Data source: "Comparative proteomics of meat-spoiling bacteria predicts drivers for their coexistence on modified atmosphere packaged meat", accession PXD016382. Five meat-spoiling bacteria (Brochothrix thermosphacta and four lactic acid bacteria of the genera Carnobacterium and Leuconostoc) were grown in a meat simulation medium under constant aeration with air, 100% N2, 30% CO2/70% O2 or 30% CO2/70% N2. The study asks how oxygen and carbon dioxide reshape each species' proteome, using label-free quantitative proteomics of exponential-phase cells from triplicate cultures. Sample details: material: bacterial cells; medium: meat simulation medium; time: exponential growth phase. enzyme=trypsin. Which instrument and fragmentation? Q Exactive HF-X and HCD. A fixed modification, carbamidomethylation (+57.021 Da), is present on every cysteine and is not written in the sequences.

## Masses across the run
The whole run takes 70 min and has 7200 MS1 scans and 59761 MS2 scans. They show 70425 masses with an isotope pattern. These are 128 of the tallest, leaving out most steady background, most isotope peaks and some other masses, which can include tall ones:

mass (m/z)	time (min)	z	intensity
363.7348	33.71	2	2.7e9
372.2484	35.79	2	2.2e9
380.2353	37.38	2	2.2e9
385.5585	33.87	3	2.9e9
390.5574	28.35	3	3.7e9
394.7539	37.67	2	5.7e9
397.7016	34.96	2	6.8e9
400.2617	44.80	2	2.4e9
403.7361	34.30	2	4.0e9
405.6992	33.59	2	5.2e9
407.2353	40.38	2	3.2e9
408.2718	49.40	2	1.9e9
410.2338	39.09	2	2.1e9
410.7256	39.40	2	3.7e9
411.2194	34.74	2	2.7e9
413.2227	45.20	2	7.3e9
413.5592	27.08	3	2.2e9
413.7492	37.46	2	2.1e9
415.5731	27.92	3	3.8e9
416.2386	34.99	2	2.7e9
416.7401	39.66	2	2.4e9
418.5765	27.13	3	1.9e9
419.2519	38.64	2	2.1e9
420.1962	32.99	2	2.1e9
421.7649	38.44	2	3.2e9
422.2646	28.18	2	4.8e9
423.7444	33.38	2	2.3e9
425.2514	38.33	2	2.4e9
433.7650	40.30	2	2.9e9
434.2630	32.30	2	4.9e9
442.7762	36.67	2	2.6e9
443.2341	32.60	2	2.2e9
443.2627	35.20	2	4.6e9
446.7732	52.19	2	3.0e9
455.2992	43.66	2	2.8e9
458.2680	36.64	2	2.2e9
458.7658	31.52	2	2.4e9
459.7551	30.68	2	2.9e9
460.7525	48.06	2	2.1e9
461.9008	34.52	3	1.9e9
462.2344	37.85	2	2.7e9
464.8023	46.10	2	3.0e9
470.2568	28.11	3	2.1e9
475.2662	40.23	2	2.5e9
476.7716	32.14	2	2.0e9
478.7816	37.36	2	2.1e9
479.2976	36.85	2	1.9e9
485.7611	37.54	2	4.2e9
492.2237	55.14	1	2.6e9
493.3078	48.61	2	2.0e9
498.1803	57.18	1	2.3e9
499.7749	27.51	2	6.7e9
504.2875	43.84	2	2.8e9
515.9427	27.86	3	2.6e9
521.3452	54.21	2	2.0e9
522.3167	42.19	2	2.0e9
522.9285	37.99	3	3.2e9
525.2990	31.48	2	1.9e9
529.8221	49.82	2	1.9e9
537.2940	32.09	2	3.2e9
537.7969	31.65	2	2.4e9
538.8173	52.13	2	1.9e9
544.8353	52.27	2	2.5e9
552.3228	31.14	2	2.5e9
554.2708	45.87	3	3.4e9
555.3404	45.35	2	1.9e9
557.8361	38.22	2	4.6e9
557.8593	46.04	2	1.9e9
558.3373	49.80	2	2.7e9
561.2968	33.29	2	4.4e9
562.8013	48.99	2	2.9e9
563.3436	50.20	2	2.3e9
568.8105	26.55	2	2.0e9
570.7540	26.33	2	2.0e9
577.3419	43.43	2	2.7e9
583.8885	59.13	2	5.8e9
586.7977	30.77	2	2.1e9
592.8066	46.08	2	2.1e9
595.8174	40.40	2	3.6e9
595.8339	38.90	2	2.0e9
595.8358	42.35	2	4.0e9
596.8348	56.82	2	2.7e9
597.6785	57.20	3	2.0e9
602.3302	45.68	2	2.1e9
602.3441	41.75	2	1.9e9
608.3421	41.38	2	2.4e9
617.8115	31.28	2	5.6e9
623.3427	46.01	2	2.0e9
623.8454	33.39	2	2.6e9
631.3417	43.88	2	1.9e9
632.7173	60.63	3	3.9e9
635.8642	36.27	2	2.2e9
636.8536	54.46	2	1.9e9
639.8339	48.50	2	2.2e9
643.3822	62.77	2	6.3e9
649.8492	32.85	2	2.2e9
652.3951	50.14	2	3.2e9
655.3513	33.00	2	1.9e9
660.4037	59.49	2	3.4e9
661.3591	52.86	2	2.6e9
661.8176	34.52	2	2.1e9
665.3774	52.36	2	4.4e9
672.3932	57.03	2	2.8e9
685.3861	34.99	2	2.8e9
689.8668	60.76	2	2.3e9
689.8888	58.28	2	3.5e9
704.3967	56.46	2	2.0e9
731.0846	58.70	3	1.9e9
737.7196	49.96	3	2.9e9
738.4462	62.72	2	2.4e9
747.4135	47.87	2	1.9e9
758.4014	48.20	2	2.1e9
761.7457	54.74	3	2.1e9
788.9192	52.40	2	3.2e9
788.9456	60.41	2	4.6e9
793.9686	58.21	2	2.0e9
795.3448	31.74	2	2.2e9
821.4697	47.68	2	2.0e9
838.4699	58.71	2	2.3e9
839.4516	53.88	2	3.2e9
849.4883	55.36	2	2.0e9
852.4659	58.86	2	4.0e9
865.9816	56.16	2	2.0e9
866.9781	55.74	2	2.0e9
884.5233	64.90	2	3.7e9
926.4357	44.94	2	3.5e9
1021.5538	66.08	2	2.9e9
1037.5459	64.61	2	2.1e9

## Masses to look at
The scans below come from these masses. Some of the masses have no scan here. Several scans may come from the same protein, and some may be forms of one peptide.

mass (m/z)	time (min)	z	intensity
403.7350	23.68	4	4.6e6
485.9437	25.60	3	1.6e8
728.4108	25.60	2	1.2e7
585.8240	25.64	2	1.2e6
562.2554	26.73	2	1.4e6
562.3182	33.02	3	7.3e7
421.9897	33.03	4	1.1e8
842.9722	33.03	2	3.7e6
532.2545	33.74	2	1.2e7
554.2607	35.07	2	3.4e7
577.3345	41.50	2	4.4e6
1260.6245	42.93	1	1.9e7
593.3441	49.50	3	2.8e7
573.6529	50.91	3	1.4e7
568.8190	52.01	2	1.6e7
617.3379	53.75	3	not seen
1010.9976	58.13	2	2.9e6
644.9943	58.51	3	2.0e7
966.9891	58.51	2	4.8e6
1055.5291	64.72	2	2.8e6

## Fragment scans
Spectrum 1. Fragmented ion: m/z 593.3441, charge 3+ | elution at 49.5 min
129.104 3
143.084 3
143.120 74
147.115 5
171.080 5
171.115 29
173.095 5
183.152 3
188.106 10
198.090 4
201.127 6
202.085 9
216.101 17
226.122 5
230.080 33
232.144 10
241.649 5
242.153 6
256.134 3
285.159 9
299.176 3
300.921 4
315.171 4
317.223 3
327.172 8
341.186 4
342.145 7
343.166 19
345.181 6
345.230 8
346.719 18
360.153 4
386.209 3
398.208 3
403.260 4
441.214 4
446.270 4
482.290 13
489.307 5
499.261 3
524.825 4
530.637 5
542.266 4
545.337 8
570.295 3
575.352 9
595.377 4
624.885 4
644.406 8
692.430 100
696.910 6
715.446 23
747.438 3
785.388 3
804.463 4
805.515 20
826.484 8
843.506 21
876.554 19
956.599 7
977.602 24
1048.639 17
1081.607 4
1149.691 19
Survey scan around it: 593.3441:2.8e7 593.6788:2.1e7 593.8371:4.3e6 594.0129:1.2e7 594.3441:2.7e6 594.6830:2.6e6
Peaks accounted for: y6 692.43 | a2 143.12 | b2 171.12 | y9 977.60 | y7 805.52 | y8 876.55 | y11 1149.69 | y6++ 346.72 | y10 1048.64 | internal NT 216.10 | y4 482.29 | y2 232.14 | internal NT-CO 188.11 | b3 285.16 | y11++ 575.35 | y3 345.23 | internal TGSV 345.18 | internal VT 201.13 | y14++ 696.91 | y9++ 489.31 | internal TA 173.10 | y4++ 241.65 | y16++ 804.46 | y7++ 403.26 | internal NT-H2O 198.09 | y10++ 524.83 | internal VNT 315.17 | y5 595.38 | y12++ 624.89 | y15++ 747.44 | b4 386.21
Match: AVNTGSVTATALPIHIGR (prob. 0.99)
Source protein: Thioesterase (CNY62_08680, A0A291C1C5)

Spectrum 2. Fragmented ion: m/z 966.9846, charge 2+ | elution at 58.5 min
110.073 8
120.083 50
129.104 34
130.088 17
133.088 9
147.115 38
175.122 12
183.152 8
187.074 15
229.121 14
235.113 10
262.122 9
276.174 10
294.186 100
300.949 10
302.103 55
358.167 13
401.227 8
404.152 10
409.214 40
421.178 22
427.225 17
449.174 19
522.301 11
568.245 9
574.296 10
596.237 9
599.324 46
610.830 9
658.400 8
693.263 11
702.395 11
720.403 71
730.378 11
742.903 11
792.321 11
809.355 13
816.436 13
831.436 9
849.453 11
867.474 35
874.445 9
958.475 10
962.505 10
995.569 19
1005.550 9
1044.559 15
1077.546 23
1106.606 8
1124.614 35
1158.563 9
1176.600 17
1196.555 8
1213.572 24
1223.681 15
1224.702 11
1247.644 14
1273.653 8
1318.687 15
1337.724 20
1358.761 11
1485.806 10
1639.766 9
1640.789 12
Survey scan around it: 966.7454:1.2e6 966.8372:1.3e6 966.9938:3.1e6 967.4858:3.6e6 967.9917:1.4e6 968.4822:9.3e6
Peaks accounted for: y2 294.19 | y6 720.40 | b3 302.10 | immonium F 120.08 | y3 409.21 | y1 147.12 | y7 867.47 | y9 1124.61 | y1-H2O 129.10 | b10 1213.57 | a4 421.18 | y11 1337.72 | y8 995.57 | b4 449.17 | y1-NH3 130.09 | internal PTID 427.23 | b2 187.07 | y10 1223.68 | internal VE 229.12 | b7 809.36 | y13++ 816.44 | y4 522.30 | y12++ 742.90 | b6-NH3 693.26 | y6-H2O 702.40 | prec-NH3++ 958.48 | internal PTIDF 574.30 | y2-H2O 276.17 | internal FN 262.12 | y9-H2O 1106.61
Match: GEDFFNVEKFPTIDFK (prob. 0.99)
Source protein: Polyisoprenoid-binding protein (BTBSAS_160019, A0A1D2LJM3)

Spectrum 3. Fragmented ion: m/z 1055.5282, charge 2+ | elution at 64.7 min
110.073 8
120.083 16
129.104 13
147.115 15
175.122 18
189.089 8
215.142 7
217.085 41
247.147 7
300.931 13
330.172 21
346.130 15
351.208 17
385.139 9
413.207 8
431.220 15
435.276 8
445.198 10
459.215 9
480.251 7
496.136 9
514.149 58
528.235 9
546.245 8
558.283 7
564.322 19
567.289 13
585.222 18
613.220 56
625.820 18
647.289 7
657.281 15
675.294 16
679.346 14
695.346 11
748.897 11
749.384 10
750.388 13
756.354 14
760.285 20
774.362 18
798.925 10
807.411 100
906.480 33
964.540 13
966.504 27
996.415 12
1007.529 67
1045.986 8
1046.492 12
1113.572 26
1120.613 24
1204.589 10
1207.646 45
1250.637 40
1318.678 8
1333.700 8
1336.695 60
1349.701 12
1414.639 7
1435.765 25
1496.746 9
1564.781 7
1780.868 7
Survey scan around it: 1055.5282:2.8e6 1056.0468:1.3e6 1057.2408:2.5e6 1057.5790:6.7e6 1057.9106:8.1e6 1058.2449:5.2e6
Peaks accounted for: y7 807.41 | y9 1007.53 | y12 1336.70 | y11 1207.65 | b2 217.09 | y8 906.48 | y13 1435.77 | y10 1120.61 | b3 330.17 | y4 564.32 | b7 774.36 | y1 175.12 | immonium F 120.08 | b6 675.29 | b6-H2O 657.28 | internal TDE 346.13 | b4 431.22 | b7-H2O 756.35 | y5 679.35 | y6 750.39 | internal TDEV 445.20 | internal EITD 459.22 | b5-H2O 528.24 | y12-H2O 1318.68 | b5 546.25 | b4-H2O 413.21 | y3 435.28 | a2 189.09 | internal IT 215.14 | y16 1780.87
Match: SEITDEVESLTVGADEFIR (prob. 0.99)
Source protein: DNA-binding response regulator (BTBSAS_50119, A0A1D2KM62)

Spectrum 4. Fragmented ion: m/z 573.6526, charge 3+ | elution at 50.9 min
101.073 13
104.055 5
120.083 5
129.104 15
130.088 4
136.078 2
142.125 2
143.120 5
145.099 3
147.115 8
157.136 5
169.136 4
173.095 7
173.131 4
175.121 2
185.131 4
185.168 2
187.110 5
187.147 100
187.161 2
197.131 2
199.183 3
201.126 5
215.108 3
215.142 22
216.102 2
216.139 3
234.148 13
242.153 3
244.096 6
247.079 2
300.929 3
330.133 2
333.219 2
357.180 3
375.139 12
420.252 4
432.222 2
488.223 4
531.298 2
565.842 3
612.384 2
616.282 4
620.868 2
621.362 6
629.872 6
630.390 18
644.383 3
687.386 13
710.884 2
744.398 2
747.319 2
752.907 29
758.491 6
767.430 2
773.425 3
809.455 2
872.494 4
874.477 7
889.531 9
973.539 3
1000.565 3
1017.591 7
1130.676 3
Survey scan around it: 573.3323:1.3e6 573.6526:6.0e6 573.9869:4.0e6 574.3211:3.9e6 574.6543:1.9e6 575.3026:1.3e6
Peaks accounted for: a2 187.15 | y13++ 752.91 | b2 215.14 | y6 630.39 | y1-H2O 129.10 | immonium Q 101.07 | y12++ 687.39 | y2 234.15 | internal MDQ 375.14 | y8 889.53 | y1 147.12 | y9 1017.59 | y11++ 629.87 | internal DQ 244.10 | y7 758.49 | y11-NH3++ 621.36 | internal SV 187.11 | internal LS 201.13 | immonium M 104.06 | y1-NH3 130.09 | internal LMDQ 488.22 | internal LS-CO 173.13 | y4 420.25 | y10++ 565.84 | y2-H2O 216.14 | internal QL 242.15 | y10 1130.68 | y9-NH3 1000.57 | internal DQL 357.18 | y13-NH3++ 744.40 | y3 333.22 | internal MD 247.08 | b2-H2O 197.13 | y11-H2O++ 620.87 | internal DQ-CO 216.10 | y6-H2O 612.38 | y14++ 809.46
Match: TLMDQLQMKPLSVSK (prob. 0.99)
Source protein: Thioesterase (CNY62_08680, A0A291C1C5)

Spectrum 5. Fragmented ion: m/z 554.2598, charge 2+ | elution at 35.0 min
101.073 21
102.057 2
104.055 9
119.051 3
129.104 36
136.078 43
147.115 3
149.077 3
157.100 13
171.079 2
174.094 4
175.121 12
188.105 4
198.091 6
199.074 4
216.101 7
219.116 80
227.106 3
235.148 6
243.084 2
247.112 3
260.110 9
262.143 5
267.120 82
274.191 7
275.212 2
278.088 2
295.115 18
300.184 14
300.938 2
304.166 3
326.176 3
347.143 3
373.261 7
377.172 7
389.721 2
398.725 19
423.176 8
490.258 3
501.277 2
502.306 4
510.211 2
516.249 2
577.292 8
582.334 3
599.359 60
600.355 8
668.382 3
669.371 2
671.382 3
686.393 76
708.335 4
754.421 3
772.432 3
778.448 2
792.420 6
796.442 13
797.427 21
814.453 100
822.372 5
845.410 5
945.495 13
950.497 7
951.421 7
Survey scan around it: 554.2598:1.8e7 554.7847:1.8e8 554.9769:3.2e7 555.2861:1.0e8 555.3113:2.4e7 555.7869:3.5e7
Peaks accounted for: a2 129.10 | b2 157.10 | immonium M 104.06 | y5 577.29 | y8 951.42 | y3 377.17 | y2 262.14 | y7 822.37 | y6 708.34 | y4 490.26 | y1 147.12 | immonium E 102.06
Match: GVENMSIDDK (prob. 0.90)
Source protein: Signal recognition particle protein (ffh, A0A1D2K7G6)

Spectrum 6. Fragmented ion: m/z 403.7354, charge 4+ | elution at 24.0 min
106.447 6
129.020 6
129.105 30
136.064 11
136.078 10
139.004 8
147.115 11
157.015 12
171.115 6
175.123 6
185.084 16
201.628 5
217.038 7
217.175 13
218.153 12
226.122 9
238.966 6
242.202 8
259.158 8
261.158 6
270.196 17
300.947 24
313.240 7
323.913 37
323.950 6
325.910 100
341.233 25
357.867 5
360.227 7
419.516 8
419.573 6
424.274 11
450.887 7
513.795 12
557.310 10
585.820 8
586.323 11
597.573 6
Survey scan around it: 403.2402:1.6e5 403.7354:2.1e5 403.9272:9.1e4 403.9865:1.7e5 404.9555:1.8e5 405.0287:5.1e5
Peaks accounted for: y1-H2O 129.11 | b3 341.23 | b2 270.20 | y9++ 513.80 | y1 147.12 | b4-H2O 424.27 | y11++ M+1 586.32 | y10++ 557.31 | y11++ 585.82 | a2 242.20 | a3 313.24 | y3 360.23 | y2 261.16
Match: RIATGSGRPVQEVNK (prob. 0.99)
Source protein: Signal recognition particle protein (ffh, A0A1D2K7G6)

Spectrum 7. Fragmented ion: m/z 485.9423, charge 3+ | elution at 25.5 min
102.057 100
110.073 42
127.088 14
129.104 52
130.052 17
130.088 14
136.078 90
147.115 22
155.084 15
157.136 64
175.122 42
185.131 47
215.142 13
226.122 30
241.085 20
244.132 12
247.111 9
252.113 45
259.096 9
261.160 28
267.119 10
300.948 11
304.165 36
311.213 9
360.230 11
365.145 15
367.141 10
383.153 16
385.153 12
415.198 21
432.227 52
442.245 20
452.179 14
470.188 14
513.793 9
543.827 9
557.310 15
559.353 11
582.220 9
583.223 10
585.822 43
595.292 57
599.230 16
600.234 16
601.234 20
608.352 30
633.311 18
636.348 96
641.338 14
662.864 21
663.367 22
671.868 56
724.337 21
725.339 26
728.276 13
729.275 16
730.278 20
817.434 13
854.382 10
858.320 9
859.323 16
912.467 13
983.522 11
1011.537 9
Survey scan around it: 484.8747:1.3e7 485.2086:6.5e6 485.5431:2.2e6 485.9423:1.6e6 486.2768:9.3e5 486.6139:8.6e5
Relative to scan 6, this peptide measures about 156.11 Da lighter. Shared peaks include that scan's y1, y2, y3, y9++, y10++ and y11++. Moved by the same mass: scan 6's b3 to 185.13 (b2 here).
Peaks accounted for: immonium E 102.06 | y12++ 636.35 | a2 157.14 | y13++ 671.87 | y1-H2O 129.10 | b2 185.13 | y11++ 585.82 | y2 261.16 | y1 147.12 | y13-H2O++ M+1 663.37 | y13-H2O++ 662.86 | y10++ 557.31 | y1-NH3 130.09 | y2-NH3 244.13 | y3 360.23 | y9++ 513.79
Match: IATGSGRPVQEVNK (prob. 0.99)
Source protein: Signal recognition particle protein (ffh, A0A1D2K7G6)
Likely also present: HNMSEEEYQER, 3+, precursor 484.54. Ions: y1 175.12 | b2 252.11 | y2 304.17 | b3 383.15 | y3 432.23 | b4 470.19 | y4 595.29 | b5 599.23 | y5 724.34 | b6 728.28

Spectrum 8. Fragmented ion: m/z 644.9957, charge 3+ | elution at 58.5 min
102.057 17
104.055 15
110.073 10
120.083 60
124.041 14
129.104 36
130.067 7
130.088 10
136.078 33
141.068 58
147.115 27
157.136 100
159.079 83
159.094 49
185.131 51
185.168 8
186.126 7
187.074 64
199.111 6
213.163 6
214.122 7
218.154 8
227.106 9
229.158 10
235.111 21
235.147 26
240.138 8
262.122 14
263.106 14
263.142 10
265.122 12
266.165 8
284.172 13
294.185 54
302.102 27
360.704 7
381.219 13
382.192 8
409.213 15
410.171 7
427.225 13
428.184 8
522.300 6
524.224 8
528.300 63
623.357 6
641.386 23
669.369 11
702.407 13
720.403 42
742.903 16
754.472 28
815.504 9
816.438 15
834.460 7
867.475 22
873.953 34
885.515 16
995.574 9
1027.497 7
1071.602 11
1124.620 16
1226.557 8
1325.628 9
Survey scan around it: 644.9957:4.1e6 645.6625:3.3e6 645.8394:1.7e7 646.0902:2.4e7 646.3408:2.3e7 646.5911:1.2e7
Same neutral mass as scan 2, at another charge and at about the same time. Recurring here: scan 2's y3, y4, y6, y7, y8, y9, y12++ and y13++.
Peaks accounted for: a2 159.08 | b2 187.07 | immonium F 120.08 | y2 294.19 | y6 720.40 | y1-H2O 129.10 | y14++ 873.95 | y1 147.12 | b3 302.10 | y7 867.48 | immonium E 102.06 | y12++ 742.90 | y9 1124.62 | y3 409.21 | y13++ 816.44 | internal PTID 427.23 | y11++ 669.37 | y1-NH3 130.09 | y8 995.57 | internal DFFN 524.22 | y6++ 360.70 | y4 522.30
Match: GEDFFNVEKFPTIDFK (prob. 0.99)
Source protein: Polyisoprenoid-binding protein (BTBSAS_160019, A0A1D2LJM3)

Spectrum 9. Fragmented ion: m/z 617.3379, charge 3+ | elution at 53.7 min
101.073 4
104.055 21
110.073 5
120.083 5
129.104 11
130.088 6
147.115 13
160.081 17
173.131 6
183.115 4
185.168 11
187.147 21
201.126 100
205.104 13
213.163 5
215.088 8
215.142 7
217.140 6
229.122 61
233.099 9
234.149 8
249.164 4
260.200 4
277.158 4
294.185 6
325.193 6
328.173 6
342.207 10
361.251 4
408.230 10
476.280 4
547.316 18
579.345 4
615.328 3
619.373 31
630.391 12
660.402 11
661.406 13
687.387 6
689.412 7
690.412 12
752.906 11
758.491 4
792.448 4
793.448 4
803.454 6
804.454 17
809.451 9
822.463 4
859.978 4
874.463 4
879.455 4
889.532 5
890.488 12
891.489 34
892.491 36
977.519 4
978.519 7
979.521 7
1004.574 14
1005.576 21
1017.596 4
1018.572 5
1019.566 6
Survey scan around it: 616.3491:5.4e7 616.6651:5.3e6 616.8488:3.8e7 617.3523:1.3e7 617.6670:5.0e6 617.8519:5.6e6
Compared with scan 4, the neutral mass is about 131.06 Da heavier. Recurring here: scan 4's y2, y6, y7, y8, y9, y12++, y13++ and y14++.
Peaks accounted for: immonium M 104.06 | y1 147.12 | a2 205.10 | y6 630.39 | y1-H2O 129.10 | y13++ 752.91 | y14++ 809.45 | b2 233.10 | y2 234.15 | b2-H2O 215.09 | b3-H2O 328.17 | y1-NH3 130.09 | y12++ 687.39 | y8 889.53 | y15++ 859.98 | y7 758.49 | y9 1017.60 | immonium Q 101.07
Match: MTLMDQLQMKPLSVSK (prob. 0.90)
Source protein: Thioesterase (CNY62_08680, A0A291C1C5)

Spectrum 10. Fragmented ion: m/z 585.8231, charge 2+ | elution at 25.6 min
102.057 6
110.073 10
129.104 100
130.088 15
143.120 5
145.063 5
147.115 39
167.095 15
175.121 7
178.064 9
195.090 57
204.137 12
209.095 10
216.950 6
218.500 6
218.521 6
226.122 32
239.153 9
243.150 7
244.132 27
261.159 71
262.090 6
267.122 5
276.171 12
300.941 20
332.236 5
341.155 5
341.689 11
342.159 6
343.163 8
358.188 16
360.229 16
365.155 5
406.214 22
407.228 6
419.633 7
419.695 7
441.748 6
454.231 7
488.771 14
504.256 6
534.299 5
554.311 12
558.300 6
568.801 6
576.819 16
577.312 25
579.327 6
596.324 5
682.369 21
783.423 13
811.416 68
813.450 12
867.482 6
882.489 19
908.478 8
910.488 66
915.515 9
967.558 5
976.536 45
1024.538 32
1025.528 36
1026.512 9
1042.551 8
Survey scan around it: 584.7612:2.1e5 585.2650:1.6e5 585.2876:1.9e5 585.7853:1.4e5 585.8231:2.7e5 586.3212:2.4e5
Against scan 7, this peptide measures about 285.17 Da lighter. Shared peaks include that scan's y1, y2 and y3.
Peaks accounted for: y1-H2O 129.10 | y2 261.16 | b8 811.42 | b9 910.49 | y1 147.12 | b10 1024.54 | y2-NH3 244.13 | prec-NH3++ 577.31 | b8++ 406.21 | b7 682.37 | a9 882.49 | b4 358.19 | prec-H2O++ 576.82 | y3 360.23 | y1-NH3 130.09 | a8 783.42 | y7 813.45 | b6 554.31 | b7++ 341.69 | internal EVN 343.16 | y2-H2O 243.15 | b10-NH3++ 504.26 | immonium E 102.06 | y7++ 407.23 | b2 145.06
Match: GSGRPVQEVNK (prob. 0.99)
Source protein: Signal recognition particle protein (ffh, A0A1D2K7G6)

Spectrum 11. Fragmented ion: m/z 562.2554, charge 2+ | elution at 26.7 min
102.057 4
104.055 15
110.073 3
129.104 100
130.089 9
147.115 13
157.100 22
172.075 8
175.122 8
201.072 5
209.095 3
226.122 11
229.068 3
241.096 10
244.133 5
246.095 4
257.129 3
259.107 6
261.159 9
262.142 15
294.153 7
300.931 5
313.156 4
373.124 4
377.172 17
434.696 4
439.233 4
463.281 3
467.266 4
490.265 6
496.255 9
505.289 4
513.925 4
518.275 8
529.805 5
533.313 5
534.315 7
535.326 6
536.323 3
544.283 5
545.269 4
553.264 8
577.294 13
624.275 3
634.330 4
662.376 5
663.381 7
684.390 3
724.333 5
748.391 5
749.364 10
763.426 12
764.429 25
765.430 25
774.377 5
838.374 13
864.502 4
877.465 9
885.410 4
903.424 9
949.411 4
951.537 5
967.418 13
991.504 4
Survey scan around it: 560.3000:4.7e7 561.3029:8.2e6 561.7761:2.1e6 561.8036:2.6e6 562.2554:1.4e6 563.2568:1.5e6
Relative to scan 5, this peptide measures about 15.99 Da heavier. The peaks in common include scan 5's b2, y1, y2, y3 and y5. Moved by the same mass: that scan's y6 to 724.33, y7 to 838.37, y8 to 967.42.
Peaks accounted for: a2 129.10 | b2 157.10 | y3 377.17 | y2 262.14 | immonium M 104.06 | y8 967.42 | y1 147.12 | y5 577.29 | y7 838.37 | y1-NH3 130.09 | y8-CH4SO 903.42 | y2-H2O 244.13 | y6 724.33 | y7-CH4SO 774.38 | immonium E 102.06 | y8-H2O 949.41
Match: GVENM(ox)SIDDK (prob. 0.90)
Source protein: Signal recognition particle protein (ffh, A0A1D2K7G6)
Likely also present: MNKDEMLNK, 2+, precursor 561.78. Ions: b2 246.10 | y2 261.16 | y4 505.29 | y5 634.33 | y6 749.36 | y8 991.50

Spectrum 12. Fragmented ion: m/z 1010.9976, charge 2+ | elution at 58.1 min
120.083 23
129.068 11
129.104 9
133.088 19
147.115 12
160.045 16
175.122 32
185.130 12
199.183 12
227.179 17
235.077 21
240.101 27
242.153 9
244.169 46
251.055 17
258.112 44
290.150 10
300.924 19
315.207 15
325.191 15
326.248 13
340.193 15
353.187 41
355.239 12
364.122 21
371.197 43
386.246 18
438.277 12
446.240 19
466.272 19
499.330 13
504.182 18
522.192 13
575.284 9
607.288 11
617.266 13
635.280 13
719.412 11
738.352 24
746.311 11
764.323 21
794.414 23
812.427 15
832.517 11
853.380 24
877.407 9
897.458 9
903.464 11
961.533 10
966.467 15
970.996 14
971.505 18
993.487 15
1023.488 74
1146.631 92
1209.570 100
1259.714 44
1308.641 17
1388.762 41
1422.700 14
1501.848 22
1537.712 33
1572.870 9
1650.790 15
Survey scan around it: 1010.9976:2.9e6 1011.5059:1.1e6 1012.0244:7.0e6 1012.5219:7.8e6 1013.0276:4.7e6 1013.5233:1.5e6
Peaks accounted for: y10 1209.57 | y9 1023.49 | b2 258.11 | b3 371.20 | b3-H2O 353.19 | y13 1537.71 | y1 175.12 | b2-H2O 240.10 | y6 738.35 | y7 853.38 | b7-H2O 794.41 | y4 446.24 | b4-H2O 466.27 | y11 1308.64 | internal LI 227.18 | b7 812.43 | y8 966.47 | y14 1650.79 | internal QLI 355.24 | internal LI-CO 199.18 | y2 290.15 | y5 575.28 | internal QL 242.15
Match: EQLIDNVWGLDYEGVDR (prob. 0.99)
Source protein: DNA-binding response regulator (BTBSAS_50119, A0A1D2KM62)

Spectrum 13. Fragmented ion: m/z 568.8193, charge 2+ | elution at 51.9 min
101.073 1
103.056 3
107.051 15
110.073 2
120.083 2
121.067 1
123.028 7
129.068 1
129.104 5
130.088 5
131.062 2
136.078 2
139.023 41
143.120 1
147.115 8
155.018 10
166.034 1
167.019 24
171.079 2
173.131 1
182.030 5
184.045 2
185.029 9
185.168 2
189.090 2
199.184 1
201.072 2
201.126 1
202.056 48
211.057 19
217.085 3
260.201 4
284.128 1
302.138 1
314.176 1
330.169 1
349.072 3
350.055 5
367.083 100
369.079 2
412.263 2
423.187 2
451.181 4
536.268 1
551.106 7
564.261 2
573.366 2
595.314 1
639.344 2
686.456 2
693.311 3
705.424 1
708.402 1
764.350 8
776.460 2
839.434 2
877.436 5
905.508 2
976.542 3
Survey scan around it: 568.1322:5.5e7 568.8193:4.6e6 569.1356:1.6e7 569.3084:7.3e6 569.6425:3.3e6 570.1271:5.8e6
Peaks accounted for: y1 147.12 | b7 764.35 | b8 877.44 | y1-H2O 129.10 | y1-NH3 130.09 | b4 451.18 | y2 260.20 | b6 693.31 | y7++ 412.26 | immonium H 110.07 | a4 423.19 | y6 686.46 | y5 573.37 | immonium Q 101.07
Match: (pyro)-QMAHIEAIIK (prob. 0.90)
Source protein: Signal recognition particle protein (ffh, A0A1D2K7G6)

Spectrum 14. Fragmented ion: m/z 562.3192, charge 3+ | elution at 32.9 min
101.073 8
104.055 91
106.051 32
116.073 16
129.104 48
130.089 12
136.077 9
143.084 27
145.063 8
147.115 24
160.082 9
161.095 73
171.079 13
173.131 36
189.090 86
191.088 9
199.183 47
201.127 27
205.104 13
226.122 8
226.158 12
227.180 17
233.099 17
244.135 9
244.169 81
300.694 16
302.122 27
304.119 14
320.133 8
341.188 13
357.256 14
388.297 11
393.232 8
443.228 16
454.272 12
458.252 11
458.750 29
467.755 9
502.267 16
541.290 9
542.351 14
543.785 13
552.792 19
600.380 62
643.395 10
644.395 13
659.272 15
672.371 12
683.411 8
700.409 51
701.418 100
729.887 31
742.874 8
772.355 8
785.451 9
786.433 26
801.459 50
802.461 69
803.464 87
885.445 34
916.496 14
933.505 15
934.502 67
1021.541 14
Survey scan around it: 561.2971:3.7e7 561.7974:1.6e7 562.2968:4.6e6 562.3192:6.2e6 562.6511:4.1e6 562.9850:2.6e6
Peaks accounted for: y5 600.38 | y1-H2O 129.10 | a2 199.18 | b8 885.45 | y13++ 729.89 | y14++ 786.43 | y1 147.12 | b2 227.18 | b8++ 443.23 | y5++ 300.69 | internal PDK 341.19 | y12++ 672.37 | y1-NH3 130.09 | internal PDKL 454.27 | y3 388.30
Match: ILDKEGNDVTPDKLK (prob. 0.99)
Source protein: UPF0291 protein BTBSAS_100005 (BTBSAS_100005, A0A1D2LT98)

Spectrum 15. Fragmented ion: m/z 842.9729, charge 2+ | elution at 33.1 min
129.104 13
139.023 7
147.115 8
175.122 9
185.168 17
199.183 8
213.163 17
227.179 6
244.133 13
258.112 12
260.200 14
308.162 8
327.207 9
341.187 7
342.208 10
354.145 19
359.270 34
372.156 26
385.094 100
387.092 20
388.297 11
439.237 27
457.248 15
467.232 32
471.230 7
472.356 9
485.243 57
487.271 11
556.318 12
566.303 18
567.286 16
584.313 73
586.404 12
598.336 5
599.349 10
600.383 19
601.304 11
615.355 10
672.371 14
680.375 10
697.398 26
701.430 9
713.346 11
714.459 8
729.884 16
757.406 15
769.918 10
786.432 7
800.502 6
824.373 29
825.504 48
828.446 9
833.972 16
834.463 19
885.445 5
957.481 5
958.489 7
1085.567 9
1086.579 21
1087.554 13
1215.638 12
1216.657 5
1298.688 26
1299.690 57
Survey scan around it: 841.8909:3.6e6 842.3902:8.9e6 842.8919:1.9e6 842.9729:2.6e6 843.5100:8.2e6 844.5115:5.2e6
Same neutral mass as scan 14, in a different charge state and at about the same time. The peaks in common include scan 14's b2, b8, y1, y3, y5, y12++, y13++ and y14++.
Peaks accounted for: prec-NH3++ 834.46 | y5 600.38 | y13++ 729.88 | prec-H2O++ 833.97 | y2 260.20 | y12++ 672.37 | y1-H2O 129.10 | y11 1215.64 | y3 388.30 | b5 599.35 | b3 342.21 | b14++ 769.92 | y6 701.43 | b10 1085.57 | y1 147.12 | a2 199.18 | y14++ 786.43 | y7 800.50 | b2 227.18 | b8 885.45
Match: ILDKEGNDVTPDKLK (prob. 0.99)
Source protein: UPF0291 protein BTBSAS_100005 (BTBSAS_100005, A0A1D2LT98)

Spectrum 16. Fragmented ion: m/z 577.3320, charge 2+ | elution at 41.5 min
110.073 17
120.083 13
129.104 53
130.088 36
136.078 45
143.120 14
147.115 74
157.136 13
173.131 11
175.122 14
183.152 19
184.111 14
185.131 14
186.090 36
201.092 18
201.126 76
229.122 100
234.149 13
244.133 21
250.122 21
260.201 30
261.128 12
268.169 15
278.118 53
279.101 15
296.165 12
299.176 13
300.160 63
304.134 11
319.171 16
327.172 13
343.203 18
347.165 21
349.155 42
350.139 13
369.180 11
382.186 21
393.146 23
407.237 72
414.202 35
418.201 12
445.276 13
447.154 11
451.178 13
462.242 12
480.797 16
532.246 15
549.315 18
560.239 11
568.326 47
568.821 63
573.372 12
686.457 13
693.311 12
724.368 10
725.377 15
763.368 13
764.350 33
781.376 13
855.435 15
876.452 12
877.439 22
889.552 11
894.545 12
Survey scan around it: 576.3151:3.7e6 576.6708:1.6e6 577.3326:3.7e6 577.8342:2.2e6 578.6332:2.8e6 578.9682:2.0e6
Relative to scan 13, this peptide measures about 17.03 Da heavier. Recurring here: that scan's y1, y2, y5 and y6. Moved by the same mass: scan 13's b7 to 781.38.
Peaks accounted for: y1 147.12 | prec-NH3++ 568.82 | y1-H2O 129.10 | prec-H2O++ 568.33 | y1-NH3 130.09 | b7-NH3 764.35 | y2 260.20 | b8-NH3 877.44 | b6-NH3++ 347.17 | b7-H2O++ 382.19 | immonium H 110.07 | b4-NH3 451.18 | y6 686.46 | b7 781.38 | b7-H2O 763.37 | y8 894.55 | b8-H2O 876.45 | b6-NH3 693.31 | y5 573.37
Match: QMAHIEAIIK (prob. 0.99)
Source protein: Signal recognition particle protein (ffh, A0A1D2K7G6)

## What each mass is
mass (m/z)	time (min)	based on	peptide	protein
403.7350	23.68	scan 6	RIATGSGRPVQEVNK	ffh
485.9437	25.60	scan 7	IATGSGRPVQEVNK	ffh
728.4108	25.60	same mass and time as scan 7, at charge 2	IATGSGRPVQEVNK	ffh
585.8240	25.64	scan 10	GSGRPVQEVNK	ffh
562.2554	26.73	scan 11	GVENM(ox)SIDDK	ffh
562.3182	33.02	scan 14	ILDKEGNDVTPDKLK	UPF0291 protein BTBSAS_100005 (A0A1D2LT98)
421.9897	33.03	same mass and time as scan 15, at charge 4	ILDKEGNDVTPDKLK	UPF0291 protein BTBSAS_100005 (A0A1D2LT98)
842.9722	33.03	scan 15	ILDKEGNDVTPDKLK	UPF0291 protein BTBSAS_100005 (A0A1D2LT98)
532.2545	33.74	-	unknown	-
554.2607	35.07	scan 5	GVENMSIDDK	ffh
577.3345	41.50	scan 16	QMAHIEAIIK	ffh
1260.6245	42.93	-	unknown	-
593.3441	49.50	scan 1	AVNTGSVTATALPIHIGR	Thioesterase (A0A291C1C5)
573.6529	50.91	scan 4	TLMDQLQMKPLSVSK	Thioesterase (A0A291C1C5)
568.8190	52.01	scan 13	(pyro)-QMAHIEAIIK	ffh
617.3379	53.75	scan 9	MTLMDQLQMKPLSVSK	Thioesterase (A0A291C1C5)
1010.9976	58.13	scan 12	EQLIDNVWGLDYEGVDR	DNA-binding response regulator (A0A1D2KM62)
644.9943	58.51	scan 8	GEDFFNVEKFPTIDFK	Polyisoprenoid-binding protein (A0A1D2LJM3)
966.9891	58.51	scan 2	GEDFFNVEKFPTIDFK	Polyisoprenoid-binding protein (A0A1D2LJM3)
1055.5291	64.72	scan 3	SEITDEVESLTVGADEFIR	DNA-binding response regulator (A0A1D2KM62)

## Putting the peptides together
- Scans 1, 4 and 9: 3 peptides of Thioesterase (CNY62_08680, A0A291C1C5). These scans cover residues 3-18 and 77-94 of its 125 residues.
- Scans 3 and 12: 2 peptides of DNA-binding response regulator (BTBSAS_50119, A0A1D2KM62). These scans cover residues 81-99 and 166-182 of its 212 residues.
- Scans 5, 6, 7, 10, 11, 13 and 16: 5 peptides of Signal recognition particle protein (ffh, A0A1D2K7G6). These scans cover residues 362-381 and 401-415 of its 454 residues.